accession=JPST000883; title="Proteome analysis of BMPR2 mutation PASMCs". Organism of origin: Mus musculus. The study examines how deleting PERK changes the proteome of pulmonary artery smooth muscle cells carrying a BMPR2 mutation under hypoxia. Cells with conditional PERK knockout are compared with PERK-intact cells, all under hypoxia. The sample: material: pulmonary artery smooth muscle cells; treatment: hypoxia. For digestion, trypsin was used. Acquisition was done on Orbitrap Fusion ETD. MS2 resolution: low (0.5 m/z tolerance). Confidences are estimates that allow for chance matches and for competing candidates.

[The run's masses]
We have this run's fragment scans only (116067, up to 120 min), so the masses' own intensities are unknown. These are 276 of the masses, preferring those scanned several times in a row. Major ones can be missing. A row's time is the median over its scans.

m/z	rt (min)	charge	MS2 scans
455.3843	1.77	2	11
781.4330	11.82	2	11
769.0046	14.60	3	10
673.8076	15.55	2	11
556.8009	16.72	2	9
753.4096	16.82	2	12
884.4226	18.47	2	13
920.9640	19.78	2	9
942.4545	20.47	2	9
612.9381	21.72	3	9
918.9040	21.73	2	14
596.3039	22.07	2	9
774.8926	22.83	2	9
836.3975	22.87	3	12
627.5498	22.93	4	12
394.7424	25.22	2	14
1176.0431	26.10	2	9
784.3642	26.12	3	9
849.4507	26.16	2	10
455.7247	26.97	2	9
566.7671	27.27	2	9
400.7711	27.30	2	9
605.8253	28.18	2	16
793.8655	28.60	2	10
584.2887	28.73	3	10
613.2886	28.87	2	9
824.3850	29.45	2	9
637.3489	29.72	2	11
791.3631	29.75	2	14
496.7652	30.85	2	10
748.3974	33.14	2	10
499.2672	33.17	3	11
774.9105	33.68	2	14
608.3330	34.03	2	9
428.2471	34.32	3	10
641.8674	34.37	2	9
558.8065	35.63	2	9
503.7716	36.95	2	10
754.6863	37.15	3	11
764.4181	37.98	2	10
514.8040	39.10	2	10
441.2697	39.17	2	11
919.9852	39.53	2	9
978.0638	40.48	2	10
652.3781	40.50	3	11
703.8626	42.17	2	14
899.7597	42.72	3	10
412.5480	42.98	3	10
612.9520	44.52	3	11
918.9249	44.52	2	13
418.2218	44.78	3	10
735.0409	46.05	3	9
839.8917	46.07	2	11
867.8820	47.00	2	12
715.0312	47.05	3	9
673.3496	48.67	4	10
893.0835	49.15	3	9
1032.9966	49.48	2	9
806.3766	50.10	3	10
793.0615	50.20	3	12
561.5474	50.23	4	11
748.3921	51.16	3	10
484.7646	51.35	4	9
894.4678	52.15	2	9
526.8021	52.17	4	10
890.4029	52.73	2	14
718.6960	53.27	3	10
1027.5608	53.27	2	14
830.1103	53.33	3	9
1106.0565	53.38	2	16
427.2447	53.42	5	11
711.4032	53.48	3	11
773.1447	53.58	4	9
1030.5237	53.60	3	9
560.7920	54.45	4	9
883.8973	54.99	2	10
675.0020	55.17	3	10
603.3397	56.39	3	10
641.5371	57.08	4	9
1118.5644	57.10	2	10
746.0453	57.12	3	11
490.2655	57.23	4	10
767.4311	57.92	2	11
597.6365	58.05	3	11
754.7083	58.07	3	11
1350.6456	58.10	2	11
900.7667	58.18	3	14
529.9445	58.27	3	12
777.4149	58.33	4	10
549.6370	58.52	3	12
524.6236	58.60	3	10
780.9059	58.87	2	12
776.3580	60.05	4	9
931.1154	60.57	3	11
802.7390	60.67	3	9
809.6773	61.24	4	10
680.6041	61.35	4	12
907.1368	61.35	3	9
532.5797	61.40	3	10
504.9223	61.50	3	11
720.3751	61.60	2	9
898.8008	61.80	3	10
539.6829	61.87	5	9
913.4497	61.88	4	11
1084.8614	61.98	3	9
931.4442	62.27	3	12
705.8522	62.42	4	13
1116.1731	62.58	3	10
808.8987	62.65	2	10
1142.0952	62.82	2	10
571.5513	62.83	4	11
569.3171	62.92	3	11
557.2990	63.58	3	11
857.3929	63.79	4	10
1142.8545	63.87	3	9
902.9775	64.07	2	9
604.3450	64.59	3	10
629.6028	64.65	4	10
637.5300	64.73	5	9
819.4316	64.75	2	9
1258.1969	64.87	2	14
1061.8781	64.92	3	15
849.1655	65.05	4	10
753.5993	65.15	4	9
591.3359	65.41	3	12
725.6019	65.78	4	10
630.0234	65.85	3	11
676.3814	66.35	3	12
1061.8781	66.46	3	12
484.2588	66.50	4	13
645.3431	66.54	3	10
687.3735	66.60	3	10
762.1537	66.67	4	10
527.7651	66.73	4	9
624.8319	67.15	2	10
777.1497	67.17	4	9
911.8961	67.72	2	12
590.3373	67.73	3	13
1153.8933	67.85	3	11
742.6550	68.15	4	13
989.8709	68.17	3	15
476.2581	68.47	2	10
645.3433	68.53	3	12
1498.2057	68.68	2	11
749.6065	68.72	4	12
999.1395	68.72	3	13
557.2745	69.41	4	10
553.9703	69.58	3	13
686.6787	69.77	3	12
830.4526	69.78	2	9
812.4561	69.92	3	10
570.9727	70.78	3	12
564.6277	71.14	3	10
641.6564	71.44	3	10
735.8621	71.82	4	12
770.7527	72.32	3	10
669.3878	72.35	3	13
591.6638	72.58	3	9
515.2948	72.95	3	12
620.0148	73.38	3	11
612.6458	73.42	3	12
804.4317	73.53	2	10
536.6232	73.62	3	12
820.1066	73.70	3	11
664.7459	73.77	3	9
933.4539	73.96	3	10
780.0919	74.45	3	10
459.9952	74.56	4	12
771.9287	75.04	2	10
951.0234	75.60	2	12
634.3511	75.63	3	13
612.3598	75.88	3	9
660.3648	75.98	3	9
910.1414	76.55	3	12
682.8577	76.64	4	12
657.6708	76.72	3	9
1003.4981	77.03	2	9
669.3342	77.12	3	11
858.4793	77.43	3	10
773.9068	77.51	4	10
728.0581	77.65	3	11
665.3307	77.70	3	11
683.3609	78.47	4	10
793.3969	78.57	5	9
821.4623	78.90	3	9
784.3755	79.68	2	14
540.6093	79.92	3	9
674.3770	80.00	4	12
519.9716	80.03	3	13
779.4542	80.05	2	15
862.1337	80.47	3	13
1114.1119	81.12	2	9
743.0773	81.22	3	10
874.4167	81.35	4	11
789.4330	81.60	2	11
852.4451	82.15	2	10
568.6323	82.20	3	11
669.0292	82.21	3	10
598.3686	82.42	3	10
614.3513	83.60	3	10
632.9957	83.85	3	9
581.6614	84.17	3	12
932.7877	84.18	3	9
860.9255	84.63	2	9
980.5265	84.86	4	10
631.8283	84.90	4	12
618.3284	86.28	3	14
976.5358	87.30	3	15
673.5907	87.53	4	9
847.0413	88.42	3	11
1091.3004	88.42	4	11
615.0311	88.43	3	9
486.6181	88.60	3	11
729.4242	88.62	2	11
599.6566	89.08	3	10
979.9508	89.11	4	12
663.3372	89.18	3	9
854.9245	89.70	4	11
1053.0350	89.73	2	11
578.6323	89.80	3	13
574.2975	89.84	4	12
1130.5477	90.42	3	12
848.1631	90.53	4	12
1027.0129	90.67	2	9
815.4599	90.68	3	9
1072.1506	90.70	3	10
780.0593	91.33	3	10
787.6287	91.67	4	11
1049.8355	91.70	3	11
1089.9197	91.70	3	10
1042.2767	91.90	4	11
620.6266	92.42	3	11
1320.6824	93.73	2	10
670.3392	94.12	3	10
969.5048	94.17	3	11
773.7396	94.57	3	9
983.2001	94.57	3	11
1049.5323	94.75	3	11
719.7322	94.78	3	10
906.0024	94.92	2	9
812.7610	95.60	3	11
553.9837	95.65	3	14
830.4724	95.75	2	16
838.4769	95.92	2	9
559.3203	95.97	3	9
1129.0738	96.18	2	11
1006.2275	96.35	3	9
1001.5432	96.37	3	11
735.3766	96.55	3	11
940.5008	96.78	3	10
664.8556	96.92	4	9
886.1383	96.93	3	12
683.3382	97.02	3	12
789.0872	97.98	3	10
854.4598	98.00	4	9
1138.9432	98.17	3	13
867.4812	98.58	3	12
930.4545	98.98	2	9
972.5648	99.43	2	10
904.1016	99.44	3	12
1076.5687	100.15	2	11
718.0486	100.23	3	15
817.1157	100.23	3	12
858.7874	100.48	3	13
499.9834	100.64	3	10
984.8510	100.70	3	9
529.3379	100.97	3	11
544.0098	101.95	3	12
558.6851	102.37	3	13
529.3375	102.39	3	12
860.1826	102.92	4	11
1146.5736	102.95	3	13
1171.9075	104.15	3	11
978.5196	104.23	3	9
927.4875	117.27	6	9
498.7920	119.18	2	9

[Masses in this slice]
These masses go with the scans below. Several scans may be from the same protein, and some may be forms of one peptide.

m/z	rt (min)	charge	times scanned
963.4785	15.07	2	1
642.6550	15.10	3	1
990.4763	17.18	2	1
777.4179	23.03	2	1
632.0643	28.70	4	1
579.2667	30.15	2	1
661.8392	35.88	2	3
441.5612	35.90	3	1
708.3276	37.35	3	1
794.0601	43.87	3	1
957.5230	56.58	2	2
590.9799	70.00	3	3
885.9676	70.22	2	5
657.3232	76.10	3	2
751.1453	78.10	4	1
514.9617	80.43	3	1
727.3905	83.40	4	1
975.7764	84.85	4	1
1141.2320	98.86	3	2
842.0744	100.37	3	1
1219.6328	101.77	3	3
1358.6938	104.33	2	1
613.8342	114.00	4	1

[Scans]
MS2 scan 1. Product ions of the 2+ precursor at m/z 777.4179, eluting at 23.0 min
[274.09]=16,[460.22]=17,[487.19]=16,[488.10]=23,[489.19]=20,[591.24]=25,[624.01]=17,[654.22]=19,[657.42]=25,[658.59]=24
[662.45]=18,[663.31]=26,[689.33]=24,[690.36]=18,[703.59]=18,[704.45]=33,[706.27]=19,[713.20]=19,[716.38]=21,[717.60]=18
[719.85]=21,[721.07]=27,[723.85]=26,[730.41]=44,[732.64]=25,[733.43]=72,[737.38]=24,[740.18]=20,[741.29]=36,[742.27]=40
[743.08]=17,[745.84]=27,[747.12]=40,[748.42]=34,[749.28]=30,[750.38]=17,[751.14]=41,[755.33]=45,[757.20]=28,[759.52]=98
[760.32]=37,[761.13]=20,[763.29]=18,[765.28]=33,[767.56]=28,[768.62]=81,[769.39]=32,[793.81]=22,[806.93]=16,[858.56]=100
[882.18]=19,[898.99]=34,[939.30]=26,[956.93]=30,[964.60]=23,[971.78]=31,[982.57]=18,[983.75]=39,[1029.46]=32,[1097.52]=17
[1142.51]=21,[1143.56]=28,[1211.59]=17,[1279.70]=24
Likeliest peptide: TQLNDSLKEIHQK (confidence 98%)
From: Golgb1 protein (Golgb1, B2RWW2)
Fragment annotation:
y5 654.22
b12 2+ 704.45
p-H2O 2+ 768.62
y8-H2O 964.60
y8 982.57
b9 1029.46
y9 1097.52
b10 1142.51
y10 1211.59
b11 1279.70

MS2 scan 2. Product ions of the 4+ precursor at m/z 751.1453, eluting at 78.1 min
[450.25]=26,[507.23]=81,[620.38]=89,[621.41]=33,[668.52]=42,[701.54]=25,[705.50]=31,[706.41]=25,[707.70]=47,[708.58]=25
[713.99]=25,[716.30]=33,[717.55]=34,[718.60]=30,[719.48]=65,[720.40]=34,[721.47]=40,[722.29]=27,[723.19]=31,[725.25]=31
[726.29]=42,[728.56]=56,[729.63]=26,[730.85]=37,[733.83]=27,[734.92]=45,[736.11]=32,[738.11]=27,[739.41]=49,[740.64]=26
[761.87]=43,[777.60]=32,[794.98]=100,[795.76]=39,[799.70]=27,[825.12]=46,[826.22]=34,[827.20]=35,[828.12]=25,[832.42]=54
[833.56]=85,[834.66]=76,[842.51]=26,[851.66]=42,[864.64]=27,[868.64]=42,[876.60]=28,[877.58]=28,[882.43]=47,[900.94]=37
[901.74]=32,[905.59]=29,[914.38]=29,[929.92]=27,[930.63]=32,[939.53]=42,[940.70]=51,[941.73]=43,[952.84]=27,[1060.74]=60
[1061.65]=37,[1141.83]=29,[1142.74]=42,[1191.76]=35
Likeliest peptide: TLTGTVIDSGDGVTHVIPVAEGYVIGSCIK (confidence 90%)
From: Actin-related protein 3 (Actr3, Q99JY9)
Fragment annotation:
y4 450.25
y5 507.23
y6 620.38
y6 13C 621.41
y7 719.48
y7 13C 720.40
b16 2+ 777.60
y8 or b18 2+ 882.43
y28 3+ 929.92
y9 939.53
b22 2+ 1060.74
b24 2+ 1191.76

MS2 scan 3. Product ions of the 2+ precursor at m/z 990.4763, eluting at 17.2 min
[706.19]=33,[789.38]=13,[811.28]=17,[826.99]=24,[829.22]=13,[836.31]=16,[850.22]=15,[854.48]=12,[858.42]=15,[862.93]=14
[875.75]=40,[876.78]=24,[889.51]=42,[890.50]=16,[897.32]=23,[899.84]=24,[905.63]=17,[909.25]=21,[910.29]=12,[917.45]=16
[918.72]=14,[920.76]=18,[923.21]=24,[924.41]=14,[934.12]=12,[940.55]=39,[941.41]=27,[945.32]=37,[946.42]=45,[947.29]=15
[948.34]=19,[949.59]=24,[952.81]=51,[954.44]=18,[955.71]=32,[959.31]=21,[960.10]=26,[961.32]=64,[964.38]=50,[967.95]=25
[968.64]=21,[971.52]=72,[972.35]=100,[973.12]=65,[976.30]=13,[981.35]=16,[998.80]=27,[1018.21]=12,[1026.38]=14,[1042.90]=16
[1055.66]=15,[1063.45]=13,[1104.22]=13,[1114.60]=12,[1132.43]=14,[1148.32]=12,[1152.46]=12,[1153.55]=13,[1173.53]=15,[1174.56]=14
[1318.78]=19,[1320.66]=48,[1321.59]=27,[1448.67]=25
Likeliest peptide: TEEATKEQVEESGAGSSLK (confidence 80%); else something else (confidence 20%)
From: Golgb1 protein (Golgb1, B2RWW2), if the peptide is right
Fragment annotation:
y8 706.19
b7 789.38
y17 2+ 875.75
b8 917.45
y10 964.38
p-H2O 2+ 981.35
y11 1063.45
y12-H2O 1173.53
y13 1320.66
y13 13C 1321.59
y14 1448.67

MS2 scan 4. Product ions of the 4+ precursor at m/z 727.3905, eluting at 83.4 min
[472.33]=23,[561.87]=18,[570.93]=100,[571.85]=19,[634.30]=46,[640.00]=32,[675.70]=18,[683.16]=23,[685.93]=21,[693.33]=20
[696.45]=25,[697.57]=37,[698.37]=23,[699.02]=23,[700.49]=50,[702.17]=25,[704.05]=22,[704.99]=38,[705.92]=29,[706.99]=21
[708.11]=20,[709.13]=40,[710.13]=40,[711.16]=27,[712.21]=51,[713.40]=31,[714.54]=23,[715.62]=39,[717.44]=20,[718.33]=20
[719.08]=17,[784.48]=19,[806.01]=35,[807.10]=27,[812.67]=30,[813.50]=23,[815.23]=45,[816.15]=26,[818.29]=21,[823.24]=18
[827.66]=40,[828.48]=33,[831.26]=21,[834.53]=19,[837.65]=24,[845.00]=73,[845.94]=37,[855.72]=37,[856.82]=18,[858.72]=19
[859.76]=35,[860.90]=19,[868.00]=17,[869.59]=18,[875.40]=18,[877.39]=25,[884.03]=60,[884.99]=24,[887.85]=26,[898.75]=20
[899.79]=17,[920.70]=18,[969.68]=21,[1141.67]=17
Likeliest peptide: YFLDNLDKLGVPDYIPSQQDILLAR (confidence 90%)
From: Guanine nucleotide-binding protein subunit alpha-13 (Gna13, P27601)
Fragment annotation:
y4 472.33
y10 2+ 570.93
b11 2+ 640.00
y6 700.49
y12 2+ 709.13
y14 2+ 815.23
b14 2+ 827.66
b15 2+ 884.03

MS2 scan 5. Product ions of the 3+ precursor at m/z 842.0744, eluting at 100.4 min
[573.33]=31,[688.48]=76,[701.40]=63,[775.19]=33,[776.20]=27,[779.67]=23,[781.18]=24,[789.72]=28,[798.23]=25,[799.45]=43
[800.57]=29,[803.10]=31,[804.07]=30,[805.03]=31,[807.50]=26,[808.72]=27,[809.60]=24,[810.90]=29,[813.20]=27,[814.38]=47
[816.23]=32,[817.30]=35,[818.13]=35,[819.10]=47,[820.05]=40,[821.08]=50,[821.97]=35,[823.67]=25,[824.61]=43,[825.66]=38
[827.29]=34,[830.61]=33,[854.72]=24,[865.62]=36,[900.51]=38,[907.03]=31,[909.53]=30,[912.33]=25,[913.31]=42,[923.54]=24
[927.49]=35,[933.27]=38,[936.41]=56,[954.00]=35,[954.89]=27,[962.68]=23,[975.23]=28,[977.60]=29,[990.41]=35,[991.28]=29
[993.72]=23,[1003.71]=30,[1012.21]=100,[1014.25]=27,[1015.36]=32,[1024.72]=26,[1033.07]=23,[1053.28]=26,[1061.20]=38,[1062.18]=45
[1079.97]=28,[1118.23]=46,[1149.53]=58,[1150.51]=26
Likeliest peptide: APNDFNLQDFNVGDYIQAVLDR (confidence 90%)
From: Glycogen phosphorylase, liver form (Pygl, Q9ET01)
Fragment annotation:
y5 573.33
b12 2+ 688.48
y6 701.40
y14 2+ 813.20
y7 814.38
b8 900.51
b16 2+ 912.33
y8 977.60
y17 2+ 990.41
b18 2+ 1012.21
b9 1015.36
b20 2+ 1118.23
y10 1149.53
y10 13C 1150.51

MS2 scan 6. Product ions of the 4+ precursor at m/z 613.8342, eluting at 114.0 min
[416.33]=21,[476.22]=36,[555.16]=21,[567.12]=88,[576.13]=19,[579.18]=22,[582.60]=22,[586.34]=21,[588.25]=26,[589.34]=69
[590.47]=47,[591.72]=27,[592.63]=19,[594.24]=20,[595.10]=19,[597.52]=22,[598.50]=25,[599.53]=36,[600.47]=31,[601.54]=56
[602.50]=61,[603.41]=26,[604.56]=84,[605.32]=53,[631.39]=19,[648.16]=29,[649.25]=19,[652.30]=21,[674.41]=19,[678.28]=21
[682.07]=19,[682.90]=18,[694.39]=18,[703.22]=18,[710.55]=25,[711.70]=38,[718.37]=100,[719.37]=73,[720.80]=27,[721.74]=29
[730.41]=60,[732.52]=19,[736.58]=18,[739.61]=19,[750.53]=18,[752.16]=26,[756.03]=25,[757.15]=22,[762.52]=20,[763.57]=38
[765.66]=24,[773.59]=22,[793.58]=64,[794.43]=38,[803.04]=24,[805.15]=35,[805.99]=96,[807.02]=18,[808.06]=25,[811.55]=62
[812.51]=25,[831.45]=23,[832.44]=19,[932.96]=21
Likeliest peptide: GTTITLVLKEEASDYLELDTIK (confidence 90%)
From: Endoplasmin (Hsp90b1, P08113)
Fragment annotation:
y4 476.22
y5 589.34
y6 718.37
y13 2+ 763.57
b15 2+ 811.55
y7 831.45

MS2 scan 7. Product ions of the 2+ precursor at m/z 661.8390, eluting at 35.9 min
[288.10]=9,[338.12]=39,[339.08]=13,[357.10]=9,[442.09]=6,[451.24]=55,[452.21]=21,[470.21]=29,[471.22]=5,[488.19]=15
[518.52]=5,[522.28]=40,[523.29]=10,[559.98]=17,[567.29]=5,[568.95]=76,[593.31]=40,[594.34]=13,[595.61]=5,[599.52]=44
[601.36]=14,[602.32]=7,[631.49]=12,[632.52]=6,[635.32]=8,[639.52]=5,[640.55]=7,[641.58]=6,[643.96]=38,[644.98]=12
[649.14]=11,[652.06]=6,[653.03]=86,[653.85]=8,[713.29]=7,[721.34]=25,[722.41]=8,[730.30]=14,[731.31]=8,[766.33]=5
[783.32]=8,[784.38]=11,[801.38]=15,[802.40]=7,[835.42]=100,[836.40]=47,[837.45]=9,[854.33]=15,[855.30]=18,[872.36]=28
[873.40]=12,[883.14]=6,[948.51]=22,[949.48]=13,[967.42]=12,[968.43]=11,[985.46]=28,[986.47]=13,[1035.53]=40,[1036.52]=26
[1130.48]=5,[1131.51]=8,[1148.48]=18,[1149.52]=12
Likeliest peptide: DATSLNQAALYR (confidence 99%)
From: Peroxisomal multifunctional enzyme type 2 (Hsd17b4, P51660)
Fragment annotation:
b3 288.10
y2 338.12
b4-H2O 357.10
y3 451.24
y3 13C 452.21
b5-H2O 470.21
b5 488.19
y9 2+ 518.52
y4 522.28
y4 13C 523.29
y10 2+ 568.95
y5 593.31
y5 13C 594.34
p-H2O 2+ 653.03
b7-NH3 713.29
y6 721.34
y6 13C 722.41
b7 730.30
b7 13C 731.31
b8-H2O 783.32
b8-NH3 784.38
b8 801.38
b8 13C 802.40
y7 835.42
y7 13C 836.40
b9-H2O 854.33
b9-NH3 855.30
b9 872.36
b9 13C 873.40
y8 948.51
y8 13C 949.48
b10-H2O 967.42
b10 985.46
b10 13C 986.47
y9 1035.53
y9 13C 1036.52
b11-H2O 1130.48
b11-NH3 1131.51
b11 1148.48
b11 13C 1149.52

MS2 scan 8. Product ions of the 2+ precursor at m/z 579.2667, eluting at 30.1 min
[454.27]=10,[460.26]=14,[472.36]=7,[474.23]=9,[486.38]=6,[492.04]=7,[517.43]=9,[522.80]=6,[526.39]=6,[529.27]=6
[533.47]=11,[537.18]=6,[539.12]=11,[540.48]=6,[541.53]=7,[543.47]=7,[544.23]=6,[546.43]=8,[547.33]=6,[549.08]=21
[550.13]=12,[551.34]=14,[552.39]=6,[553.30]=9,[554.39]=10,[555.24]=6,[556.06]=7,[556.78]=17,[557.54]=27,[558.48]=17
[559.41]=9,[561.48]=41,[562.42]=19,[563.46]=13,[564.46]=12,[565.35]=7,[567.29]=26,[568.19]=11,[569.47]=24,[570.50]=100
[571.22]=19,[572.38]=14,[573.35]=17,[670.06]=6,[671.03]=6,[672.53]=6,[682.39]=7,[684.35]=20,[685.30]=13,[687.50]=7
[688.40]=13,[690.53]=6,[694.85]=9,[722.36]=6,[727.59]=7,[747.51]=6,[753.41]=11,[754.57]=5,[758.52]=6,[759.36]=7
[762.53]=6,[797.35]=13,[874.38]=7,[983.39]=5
Likeliest peptide: SSGELTTC[+57.0215]FR (confidence 90%)
From: Collagen and calcium-binding EGF domain-containing protein 1 (Ccbe1, Q3MI99)
Fragment annotation:
b5 474.23
p-H2O 2+ 570.50
y5 684.35
y6 797.35

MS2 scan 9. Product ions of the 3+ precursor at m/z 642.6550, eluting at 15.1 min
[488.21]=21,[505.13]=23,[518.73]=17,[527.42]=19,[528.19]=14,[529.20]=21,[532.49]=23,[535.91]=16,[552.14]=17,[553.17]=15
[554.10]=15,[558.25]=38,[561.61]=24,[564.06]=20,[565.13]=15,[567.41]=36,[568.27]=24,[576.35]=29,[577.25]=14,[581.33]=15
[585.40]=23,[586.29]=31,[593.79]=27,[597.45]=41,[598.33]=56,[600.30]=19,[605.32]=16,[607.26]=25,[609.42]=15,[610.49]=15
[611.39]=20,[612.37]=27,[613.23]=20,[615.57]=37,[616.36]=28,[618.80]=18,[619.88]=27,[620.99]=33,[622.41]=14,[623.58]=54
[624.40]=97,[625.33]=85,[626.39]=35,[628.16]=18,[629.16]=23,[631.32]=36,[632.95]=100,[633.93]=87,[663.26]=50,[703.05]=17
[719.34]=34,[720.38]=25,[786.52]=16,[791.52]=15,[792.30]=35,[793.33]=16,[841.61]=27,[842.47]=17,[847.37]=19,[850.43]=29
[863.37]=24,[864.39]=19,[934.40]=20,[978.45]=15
Likeliest peptide: LLQEKHDQAAESAQAMR (confidence 99%)
From: Golgb1 protein (Golgb1, B2RWW2)
Fragment annotation:
y4 505.13
b9 2+ 532.49
y5-H2O 558.25
y5 576.35
y5 13C 577.25
b5 612.37
y6 663.26
y14 2+ 786.52
y7 792.30
y7 13C 793.33
y15 2+ 850.43
y8 863.37
y9 934.40

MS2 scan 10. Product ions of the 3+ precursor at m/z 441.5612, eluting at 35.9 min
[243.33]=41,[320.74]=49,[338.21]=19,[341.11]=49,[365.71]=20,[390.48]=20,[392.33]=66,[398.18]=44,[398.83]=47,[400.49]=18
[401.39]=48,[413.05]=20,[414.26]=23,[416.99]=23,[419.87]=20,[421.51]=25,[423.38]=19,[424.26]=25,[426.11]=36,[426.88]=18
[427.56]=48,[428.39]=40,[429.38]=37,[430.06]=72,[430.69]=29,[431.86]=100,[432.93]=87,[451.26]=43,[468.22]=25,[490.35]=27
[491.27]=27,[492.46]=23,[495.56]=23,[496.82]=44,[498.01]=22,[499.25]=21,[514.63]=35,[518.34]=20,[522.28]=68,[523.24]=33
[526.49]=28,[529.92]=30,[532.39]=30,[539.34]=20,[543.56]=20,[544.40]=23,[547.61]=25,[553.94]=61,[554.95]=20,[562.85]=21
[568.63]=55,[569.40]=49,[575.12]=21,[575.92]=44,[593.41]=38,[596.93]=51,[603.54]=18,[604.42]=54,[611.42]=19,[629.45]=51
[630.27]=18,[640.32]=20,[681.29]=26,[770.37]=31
Same neutral mass as scan 7, at another charge and at about the same time. The peaks in common include that scan's y2, y3, y4, y5 and y9 2+.
Likeliest peptide: DATSLNQAALYR (confidence 90%)
From: Peroxisomal multifunctional enzyme type 2 (Hsd17b4, P51660)
Fragment annotation:
y2 338.21
b7 2+ 365.71
b8 2+ 401.39
y3 451.26
y9 2+ 518.34
y4 522.28
y5 593.41
y11 2+ 604.42

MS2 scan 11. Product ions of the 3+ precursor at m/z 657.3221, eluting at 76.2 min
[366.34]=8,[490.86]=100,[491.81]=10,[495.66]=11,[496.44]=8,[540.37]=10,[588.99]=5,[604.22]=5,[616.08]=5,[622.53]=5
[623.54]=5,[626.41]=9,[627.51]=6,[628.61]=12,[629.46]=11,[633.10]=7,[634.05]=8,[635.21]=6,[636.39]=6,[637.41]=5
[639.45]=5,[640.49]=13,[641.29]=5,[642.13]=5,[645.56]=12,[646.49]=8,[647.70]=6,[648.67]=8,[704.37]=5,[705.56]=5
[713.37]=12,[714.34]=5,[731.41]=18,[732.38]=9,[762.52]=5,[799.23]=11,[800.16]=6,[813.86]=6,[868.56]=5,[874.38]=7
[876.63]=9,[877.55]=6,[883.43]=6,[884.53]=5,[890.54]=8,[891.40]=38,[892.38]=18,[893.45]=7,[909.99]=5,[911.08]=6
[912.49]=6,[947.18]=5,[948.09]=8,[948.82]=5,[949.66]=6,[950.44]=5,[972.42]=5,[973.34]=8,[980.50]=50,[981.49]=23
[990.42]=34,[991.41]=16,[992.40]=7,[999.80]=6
Likeliest peptide: SMMNGGLAEVPGLSFNFAK (confidence 90%)
From: Peroxisomal multifunctional enzyme type 2 (Hsd17b4, P51660)
Fragment annotation:
y9 2+ 490.86
b10 2+ 495.66
y10 2+ 540.37
y5 626.41
y12 2+ 640.49
y6 713.37
y6 13C 714.34
y17 2+ 876.63
y8 883.43
b9 891.40
b9 13C 892.38
b10-H2O 972.42
y9 980.50
y9 13C 981.49
b10 990.42
b10 13C 991.41

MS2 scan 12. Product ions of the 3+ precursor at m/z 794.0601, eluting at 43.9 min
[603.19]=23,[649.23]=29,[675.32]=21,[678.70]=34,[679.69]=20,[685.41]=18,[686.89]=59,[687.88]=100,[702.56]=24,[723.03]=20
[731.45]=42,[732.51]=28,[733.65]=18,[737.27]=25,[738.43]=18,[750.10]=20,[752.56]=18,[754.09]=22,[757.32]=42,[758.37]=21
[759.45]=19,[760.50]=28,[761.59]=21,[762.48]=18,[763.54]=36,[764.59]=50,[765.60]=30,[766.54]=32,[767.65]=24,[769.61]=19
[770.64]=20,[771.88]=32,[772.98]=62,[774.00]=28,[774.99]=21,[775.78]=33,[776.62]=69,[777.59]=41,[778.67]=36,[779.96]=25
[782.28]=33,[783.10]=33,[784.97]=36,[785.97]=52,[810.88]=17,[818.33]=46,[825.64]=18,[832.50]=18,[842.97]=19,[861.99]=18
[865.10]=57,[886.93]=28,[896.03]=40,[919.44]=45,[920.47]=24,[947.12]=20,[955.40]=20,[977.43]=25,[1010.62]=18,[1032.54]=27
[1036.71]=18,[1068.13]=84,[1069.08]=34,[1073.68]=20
Likeliest peptide: AYDKLQEENKELTSQLEDAR (confidence 99%)
From: Golgb1 protein (Golgb1, B2RWW2)
Fragment annotation:
y5 603.19
y12 2+ 702.56
y6 or b12 2+ 731.45
b13 2+ 782.28
y7 818.33
b14 2+ 825.64
y8 919.44
y8 13C 920.47
b8 977.43
b17 2+ 1010.62
y9 1032.54
b18 2+ 1068.13
y18 2+ 1073.68

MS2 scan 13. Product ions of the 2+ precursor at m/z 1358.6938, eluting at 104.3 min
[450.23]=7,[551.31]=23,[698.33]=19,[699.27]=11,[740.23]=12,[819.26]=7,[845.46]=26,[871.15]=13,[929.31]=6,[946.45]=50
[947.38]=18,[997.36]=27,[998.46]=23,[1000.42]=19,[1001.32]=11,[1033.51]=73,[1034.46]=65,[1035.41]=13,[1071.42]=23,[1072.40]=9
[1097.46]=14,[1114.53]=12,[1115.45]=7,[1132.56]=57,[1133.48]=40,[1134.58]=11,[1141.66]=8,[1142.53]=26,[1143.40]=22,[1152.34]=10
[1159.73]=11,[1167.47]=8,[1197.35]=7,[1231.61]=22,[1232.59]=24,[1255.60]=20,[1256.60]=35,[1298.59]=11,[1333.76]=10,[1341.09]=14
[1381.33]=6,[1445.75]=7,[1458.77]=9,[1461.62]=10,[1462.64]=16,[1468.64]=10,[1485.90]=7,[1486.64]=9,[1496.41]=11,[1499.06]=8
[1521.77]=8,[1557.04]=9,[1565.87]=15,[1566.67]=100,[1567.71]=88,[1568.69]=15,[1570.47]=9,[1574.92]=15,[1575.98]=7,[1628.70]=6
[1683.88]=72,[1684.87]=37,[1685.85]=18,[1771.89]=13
Likeliest peptide: [+42.0106]-AAETLTELEAAIETVVSTFFTFAGR (confidence 99%)
From: Protein S100-A13 (S100a13, P97352)
Fragment annotation:
y4 450.23
y5 551.31
y6 698.33
y6 13C 699.27
b7-H2O 740.23
y7 845.46
y8-NH3 929.31
y8 946.45
y8 13C 947.38
b9 1000.42
b9 13C 1001.32
y9 1033.51
b10 1071.42
b10 13C 1072.40
a11 or y10-H2O 1114.53
y10 1132.56
y10 13C 1133.48
b11 1142.53
b11 13C 1143.40
y11 1231.61
b12 1255.60
y13 1461.62
b14 1485.90
b15-H2O 1566.67
b15-H2O 13C 1567.71
y14 1574.92
y14 13C 1575.98
y15-NH3 1628.70
b16 1683.88
b16 13C 1684.87

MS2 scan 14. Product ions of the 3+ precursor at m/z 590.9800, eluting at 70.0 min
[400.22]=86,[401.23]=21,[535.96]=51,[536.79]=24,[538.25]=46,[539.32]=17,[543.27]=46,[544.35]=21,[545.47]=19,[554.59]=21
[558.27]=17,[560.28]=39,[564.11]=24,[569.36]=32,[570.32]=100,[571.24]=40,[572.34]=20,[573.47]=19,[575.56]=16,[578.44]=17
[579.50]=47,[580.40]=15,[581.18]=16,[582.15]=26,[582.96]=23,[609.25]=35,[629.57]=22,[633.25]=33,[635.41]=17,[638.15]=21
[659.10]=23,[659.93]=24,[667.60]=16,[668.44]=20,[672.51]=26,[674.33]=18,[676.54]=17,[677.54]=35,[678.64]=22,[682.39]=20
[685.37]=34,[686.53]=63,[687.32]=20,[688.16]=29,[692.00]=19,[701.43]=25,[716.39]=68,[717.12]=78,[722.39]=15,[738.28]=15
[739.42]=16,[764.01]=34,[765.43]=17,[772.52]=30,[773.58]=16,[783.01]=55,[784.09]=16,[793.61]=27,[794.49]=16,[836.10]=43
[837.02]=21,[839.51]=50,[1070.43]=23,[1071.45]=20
Likeliest peptide: ILGLGDLGC[+57.0215]NGMGIPVGK (confidence 99%)
From: NADP-dependent malic enzyme (Me1, P06801)
Fragment annotation:
y4 400.22
y4 13C 401.23
b11 2+ 535.96
b6 569.36
y6 570.32
y6 13C 571.24
b14-H2O 2+ 677.54
b7 682.39
b14 2+ 686.53
y14 2+ 688.16
y7 701.43
b8 739.42
b11 1070.43

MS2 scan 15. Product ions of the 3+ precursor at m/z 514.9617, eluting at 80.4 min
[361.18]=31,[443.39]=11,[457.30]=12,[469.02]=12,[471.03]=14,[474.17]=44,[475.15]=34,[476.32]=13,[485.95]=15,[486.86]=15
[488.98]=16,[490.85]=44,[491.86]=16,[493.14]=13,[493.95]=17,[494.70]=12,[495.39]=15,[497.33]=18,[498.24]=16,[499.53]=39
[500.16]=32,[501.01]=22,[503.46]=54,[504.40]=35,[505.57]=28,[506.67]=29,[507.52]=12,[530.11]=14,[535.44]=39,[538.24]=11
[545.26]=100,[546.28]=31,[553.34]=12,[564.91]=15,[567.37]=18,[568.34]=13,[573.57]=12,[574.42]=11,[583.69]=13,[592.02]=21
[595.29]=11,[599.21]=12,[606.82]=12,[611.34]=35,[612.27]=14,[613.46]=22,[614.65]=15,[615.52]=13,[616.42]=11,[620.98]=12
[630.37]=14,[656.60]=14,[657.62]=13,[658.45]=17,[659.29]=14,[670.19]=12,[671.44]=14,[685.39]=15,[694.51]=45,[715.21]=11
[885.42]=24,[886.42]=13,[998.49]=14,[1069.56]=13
Likeliest peptide: LGILGLCNTLAIEGR (confidence 99%)
From: Peroxisomal multifunctional enzyme type 2 (Hsd17b4, P51660)
Fragment annotation:
y3 361.18
b9 2+ 443.39
y4 474.17
y9 2+ 488.98
b10-H2O 2+ 490.85
b10 2+ 499.53
b11 2+ 535.44
y5 545.26
y5 13C 546.28
b6 567.37
b12 2+ 592.02
y12 2+ 630.37
b13 2+ 656.60
y6 658.45
b9 885.42
b9 13C 886.42
b10 998.49
b11 1069.56

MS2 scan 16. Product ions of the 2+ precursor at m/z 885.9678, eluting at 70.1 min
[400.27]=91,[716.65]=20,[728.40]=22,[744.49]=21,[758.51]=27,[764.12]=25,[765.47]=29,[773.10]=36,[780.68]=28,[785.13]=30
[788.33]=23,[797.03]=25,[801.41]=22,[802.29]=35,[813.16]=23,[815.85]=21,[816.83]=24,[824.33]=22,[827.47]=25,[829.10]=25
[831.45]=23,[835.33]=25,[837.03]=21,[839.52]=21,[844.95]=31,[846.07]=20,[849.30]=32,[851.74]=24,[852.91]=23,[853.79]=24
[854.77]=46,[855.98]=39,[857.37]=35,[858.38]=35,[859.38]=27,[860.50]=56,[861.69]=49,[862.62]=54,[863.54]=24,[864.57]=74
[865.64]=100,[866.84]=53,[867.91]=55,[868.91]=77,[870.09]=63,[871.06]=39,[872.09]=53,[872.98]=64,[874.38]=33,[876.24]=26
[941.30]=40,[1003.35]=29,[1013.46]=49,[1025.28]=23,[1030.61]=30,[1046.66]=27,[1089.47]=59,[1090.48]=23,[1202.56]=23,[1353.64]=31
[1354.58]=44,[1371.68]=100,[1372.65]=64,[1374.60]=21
Likeliest peptide: ILGLGDLGC[+57.0215]NGMGIPVGK (confidence 99%)
From: NADP-dependent malic enzyme (Me1, P06801)
Fragment annotation:
y4 400.27
y15 2+ 744.49
y8 758.51
y16 2+ 773.10
b10 1013.46
y11 1089.47
y11 13C 1090.48
y12 1202.56
b14-H2O 1353.64
b14 1371.68
b14 13C 1372.65
y14 1374.60

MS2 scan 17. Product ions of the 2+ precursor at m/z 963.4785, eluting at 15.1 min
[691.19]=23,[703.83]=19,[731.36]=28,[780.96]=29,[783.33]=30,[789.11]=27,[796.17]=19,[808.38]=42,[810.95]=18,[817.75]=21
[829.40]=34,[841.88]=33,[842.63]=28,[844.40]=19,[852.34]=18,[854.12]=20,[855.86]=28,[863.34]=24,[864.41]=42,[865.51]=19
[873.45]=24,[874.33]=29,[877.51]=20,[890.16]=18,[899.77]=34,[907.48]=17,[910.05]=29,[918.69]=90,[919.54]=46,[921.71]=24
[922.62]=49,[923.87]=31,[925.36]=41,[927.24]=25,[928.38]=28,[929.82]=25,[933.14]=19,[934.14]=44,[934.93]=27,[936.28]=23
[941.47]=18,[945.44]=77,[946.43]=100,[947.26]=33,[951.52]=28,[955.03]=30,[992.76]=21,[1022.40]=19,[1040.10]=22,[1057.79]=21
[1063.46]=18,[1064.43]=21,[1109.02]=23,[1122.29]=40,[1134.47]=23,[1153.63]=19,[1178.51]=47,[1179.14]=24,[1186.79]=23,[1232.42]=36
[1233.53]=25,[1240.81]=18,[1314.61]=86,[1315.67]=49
Likeliest peptide: LLQEKHDQAAESAQAMR (confidence 90%)
From: Golgb1 protein (Golgb1, B2RWW2)
Fragment annotation:
b6-H2O 731.36
y8 863.34
b7 864.41
b7 13C 865.51
y9 934.14
b9 1063.46
b10 1134.47
y12 1314.61
y12 13C 1315.67

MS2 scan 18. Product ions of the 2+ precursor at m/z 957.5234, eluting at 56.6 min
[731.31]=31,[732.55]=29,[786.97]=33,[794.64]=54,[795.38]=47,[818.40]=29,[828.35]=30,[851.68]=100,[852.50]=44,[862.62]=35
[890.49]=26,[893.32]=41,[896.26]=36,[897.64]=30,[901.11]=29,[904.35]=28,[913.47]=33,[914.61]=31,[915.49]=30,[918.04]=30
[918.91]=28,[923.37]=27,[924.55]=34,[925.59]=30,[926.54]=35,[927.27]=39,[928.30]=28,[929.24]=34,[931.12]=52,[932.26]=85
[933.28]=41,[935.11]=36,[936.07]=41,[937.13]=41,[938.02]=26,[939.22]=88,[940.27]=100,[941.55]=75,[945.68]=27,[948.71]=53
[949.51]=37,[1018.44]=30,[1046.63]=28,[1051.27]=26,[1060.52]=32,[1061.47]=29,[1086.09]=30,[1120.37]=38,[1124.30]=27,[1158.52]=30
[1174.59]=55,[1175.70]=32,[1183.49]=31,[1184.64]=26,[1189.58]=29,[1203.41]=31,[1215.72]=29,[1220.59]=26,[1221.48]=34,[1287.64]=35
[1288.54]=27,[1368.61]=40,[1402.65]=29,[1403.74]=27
Likeliest peptide: LVLWDINKNGIEETAAK (confidence 99%)
From: Estradiol 17-beta-dehydrogenase 11 (Hsd17b11, Q9EQ06)
Fragment annotation:
y8 818.40
y15 2+ 851.68
y16 2+ 901.11
y9 932.26
y9 13C 933.28
p-H2O 2+ 948.71
y10 1060.52
y11 1174.59
y11 13C 1175.70
y12 1287.64
y12 13C 1288.54
y13 1402.65
y13 13C 1403.74

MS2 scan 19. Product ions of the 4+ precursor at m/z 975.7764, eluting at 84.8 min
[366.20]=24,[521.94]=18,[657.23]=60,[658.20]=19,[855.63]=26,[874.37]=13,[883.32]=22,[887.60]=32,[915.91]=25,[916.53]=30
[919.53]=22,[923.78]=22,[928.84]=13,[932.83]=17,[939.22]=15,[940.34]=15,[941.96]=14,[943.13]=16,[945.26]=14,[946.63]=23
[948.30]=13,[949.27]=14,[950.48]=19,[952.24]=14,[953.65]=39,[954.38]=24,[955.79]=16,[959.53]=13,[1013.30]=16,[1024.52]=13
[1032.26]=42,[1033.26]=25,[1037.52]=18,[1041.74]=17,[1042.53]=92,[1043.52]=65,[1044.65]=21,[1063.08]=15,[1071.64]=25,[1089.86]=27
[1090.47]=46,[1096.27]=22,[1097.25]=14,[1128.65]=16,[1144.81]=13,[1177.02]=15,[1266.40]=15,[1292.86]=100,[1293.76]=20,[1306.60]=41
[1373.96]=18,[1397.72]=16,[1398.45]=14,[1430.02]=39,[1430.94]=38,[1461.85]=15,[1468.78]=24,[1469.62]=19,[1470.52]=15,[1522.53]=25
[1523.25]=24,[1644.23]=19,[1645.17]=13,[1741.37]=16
Likeliest peptide: LPAVGGNEGVGQVIAVGSSVSALKPGDWVIPANAGLGTWR (confidence 60%); else something else (confidence 40%)
From: Enoyl-[acyl-carrier-protein] reductase, mitochondrial (Mecr, Q9DCS3), if the peptide is right
Fragment annotation:
y10 2+ 521.94
y16 2+ 855.63
y8 874.37
b20-H2O 2+ 887.60
y17 2+ 919.53
b21 2+ 940.34
y9 945.26
y10-H2O 1024.52
b23 2+ 1032.26
y10 1042.53
y10 13C 1043.52
b24 2+ 1096.27
b25 2+ 1144.81
b30 2+ 1430.02
b16 1461.85

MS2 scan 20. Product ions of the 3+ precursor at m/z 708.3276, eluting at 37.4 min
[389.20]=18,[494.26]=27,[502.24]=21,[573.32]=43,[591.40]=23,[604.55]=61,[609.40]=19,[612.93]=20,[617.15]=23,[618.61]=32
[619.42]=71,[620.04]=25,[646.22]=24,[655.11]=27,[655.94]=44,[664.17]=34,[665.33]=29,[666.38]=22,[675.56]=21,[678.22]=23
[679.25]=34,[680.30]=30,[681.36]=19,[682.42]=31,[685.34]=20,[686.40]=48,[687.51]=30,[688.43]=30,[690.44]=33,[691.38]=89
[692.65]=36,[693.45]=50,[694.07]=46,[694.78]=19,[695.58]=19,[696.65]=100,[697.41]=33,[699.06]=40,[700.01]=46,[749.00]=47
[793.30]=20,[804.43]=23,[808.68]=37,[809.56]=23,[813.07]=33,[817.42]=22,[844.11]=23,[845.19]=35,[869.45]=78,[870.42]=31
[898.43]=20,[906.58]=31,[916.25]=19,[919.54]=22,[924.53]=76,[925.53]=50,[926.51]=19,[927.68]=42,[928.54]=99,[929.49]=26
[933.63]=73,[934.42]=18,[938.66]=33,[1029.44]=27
Likeliest peptide: EKQLQDAEQEMEEMKEK (confidence 99%)
From: Golgb1 protein (Golgb1, B2RWW2)
Fragment annotation:
y9 2+ or b10-H2O 2+ 591.40
y5-H2O 646.22
y10 2+ 655.94
y5 664.17
y11 2+ 691.38
y12 2+ 749.00
y6 793.30
y14 2+ 869.45
b15 2+ or y7 924.53
y15 2+ 933.63

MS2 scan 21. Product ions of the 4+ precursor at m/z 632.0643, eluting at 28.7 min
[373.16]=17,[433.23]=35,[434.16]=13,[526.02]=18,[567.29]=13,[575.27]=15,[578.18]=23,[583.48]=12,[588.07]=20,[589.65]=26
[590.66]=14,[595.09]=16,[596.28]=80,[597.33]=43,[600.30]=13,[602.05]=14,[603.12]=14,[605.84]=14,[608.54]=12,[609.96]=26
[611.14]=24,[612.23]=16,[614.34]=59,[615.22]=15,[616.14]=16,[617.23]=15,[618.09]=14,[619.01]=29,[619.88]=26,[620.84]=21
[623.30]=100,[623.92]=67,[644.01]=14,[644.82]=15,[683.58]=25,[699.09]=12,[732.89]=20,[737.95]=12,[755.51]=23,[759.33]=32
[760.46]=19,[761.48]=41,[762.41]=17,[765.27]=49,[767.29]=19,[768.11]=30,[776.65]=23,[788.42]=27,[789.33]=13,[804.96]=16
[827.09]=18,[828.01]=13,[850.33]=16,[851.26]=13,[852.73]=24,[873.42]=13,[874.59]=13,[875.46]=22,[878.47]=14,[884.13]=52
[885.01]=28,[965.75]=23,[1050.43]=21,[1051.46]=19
Likeliest peptide: IM[+15.9949]KAQAYQTGKDISTNYYASQK (confidence 99%)
From: Endoplasmin (Hsp90b1, P08113)
Fragment annotation:
y4 433.23
y4 13C 434.16
y5 596.28
b11 2+ 619.01
y16 3+ 623.30
b13 2+ 732.89
y13 2+ 737.95
y6 759.33
y6 13C 760.46
b14 2+ 776.65
y14 2+ 788.42
b15 2+ 827.09
y15 2+ 852.73
y7 873.42
b16 2+ 884.13
b17 2+ 965.75

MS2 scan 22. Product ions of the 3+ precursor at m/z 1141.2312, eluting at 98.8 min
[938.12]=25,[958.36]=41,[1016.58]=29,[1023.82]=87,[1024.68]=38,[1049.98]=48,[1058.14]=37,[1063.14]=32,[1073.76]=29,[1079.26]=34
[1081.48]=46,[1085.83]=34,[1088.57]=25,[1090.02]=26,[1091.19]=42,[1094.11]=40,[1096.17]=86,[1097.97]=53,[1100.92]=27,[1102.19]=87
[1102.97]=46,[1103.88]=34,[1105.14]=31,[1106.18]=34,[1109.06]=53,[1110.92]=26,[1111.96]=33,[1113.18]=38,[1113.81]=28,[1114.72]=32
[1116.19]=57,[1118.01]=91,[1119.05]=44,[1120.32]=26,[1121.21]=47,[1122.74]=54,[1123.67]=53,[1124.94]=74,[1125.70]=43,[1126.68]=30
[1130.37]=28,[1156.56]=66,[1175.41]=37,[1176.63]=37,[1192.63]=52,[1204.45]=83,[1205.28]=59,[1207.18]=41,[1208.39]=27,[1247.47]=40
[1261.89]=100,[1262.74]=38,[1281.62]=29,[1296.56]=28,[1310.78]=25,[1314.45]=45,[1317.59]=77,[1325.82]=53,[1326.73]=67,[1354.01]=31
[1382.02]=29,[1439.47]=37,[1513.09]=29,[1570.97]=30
Relative to scan 5, the neutral mass is about 897.47 Da heavier. Shared peaks include scan 5's b20 2+. Shifted by that mass, divided by the ion's charge: scan 5's y14 2+ to 1261.89 (y22 2+ here), y17 2+ to 1439.47 (y25 2+ here).
Likeliest peptide: APNDFNLQDFNVGDYIQAVLDRNLAENISR (confidence 90%)
From: Glycogen phosphorylase, liver form (Pygl, Q9ET01)
Fragment annotation:
y16 2+ 938.12
y19 2+ 1073.76
b20 2+ 1118.01
y20 2+ 1130.37
y21 2+ 1204.45
y22 2+ 1261.89
b23 2+ 1310.78
y23 2+ 1325.82
y24 2+ 1382.02
y25 2+ 1439.47
y26 2+ 1513.09

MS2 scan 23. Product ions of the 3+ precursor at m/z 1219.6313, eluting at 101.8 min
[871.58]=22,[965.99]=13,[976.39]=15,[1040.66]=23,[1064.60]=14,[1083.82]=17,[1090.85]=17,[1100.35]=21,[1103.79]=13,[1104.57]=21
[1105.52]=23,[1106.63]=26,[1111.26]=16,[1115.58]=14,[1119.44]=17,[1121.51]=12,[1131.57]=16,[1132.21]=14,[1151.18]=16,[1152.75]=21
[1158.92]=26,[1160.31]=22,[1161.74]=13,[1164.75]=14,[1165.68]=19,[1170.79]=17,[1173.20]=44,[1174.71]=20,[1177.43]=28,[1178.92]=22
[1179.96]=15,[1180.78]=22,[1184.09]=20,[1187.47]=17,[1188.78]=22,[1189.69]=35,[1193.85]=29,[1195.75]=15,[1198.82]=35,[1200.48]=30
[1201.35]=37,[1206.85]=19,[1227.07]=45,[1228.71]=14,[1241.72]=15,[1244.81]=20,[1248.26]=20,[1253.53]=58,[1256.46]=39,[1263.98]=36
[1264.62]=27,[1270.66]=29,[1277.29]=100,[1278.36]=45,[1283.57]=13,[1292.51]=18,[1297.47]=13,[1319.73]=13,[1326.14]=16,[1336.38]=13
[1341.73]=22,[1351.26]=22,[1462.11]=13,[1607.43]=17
Likeliest peptide: unidentified

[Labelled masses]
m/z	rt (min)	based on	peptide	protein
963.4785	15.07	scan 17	LLQEKHDQAAESAQAMR	Golgb1
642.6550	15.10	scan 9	LLQEKHDQAAESAQAMR	Golgb1
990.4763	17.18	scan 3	TEEATKEQVEESGAGSSLK (uncertain)	Golgb1, if the peptide is right
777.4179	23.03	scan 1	TQLNDSLKEIHQK	Golgb1
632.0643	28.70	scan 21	IM[+15.9949]KAQAYQTGKDISTNYYASQK	Hsp90b1
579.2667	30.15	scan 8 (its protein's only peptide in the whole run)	SSGELTTC[+57.0215]FR	Ccbe1 (rests on one peptide)
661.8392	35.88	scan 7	DATSLNQAALYR	Hsd17b4
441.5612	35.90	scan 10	DATSLNQAALYR	Hsd17b4
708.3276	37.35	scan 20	EKQLQDAEQEMEEMKEK	Golgb1
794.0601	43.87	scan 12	AYDKLQEENKELTSQLEDAR	Golgb1
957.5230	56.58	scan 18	LVLWDINKNGIEETAAK	Hsd17b11
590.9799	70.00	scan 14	ILGLGDLGC[+57.0215]NGMGIPVGK	Me1
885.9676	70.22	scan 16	ILGLGDLGC[+57.0215]NGMGIPVGK	Me1
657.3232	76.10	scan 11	SMMNGGLAEVPGLSFNFAK	Hsd17b4
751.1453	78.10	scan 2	TLTGTVIDSGDGVTHVIPVAEGYVIGSCIK	Actr3
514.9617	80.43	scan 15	LGILGLCNTLAIEGR	Hsd17b4
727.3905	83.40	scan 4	YFLDNLDKLGVPDYIPSQQDILLAR	Gna13
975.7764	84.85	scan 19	LPAVGGNEGVGQVIAVGSSVSALKPGDWVIPANAGLGTWR (uncertain)	Mecr, if the peptide is right
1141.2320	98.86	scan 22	APNDFNLQDFNVGDYIQAVLDRNLAENISR	Pygl
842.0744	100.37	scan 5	APNDFNLQDFNVGDYIQAVLDR	Pygl
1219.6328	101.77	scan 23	no label	-
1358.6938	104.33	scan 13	[+42.0106]-AAETLTELEAAIETVVSTFFTFAGR	S100a13
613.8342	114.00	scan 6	GTTITLVLKEEASDYLELDTIK	Hsp90b1

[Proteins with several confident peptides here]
- Scans 1, 9, 12, 17 and 20: 4 peptides of Golgb1 protein (Golgb1, B2RWW2). These scans cover residues 413-429, 1650-1666, 2266-2285 and 3011-3023 of its 3238 residues. Scan 3 may belong here too.
- Scans 5 and 22: 2 peptides of Glycogen phosphorylase, liver form (Pygl, Q9ET01). These scans cover residues 249-278 of its 850 residues.
- Scans 6 and 21: 2 peptides of Endoplasmin (Hsp90b1, P08113). These scans cover residues 244-265 and 661-682 of its 802 residues.
- Scans 7, 10, 11 and 15: 3 peptides of Peroxisomal multifunctional enzyme type 2 (Hsd17b4, P51660). These scans cover residues 169-183, 384-402 and 494-505 of its 735 residues.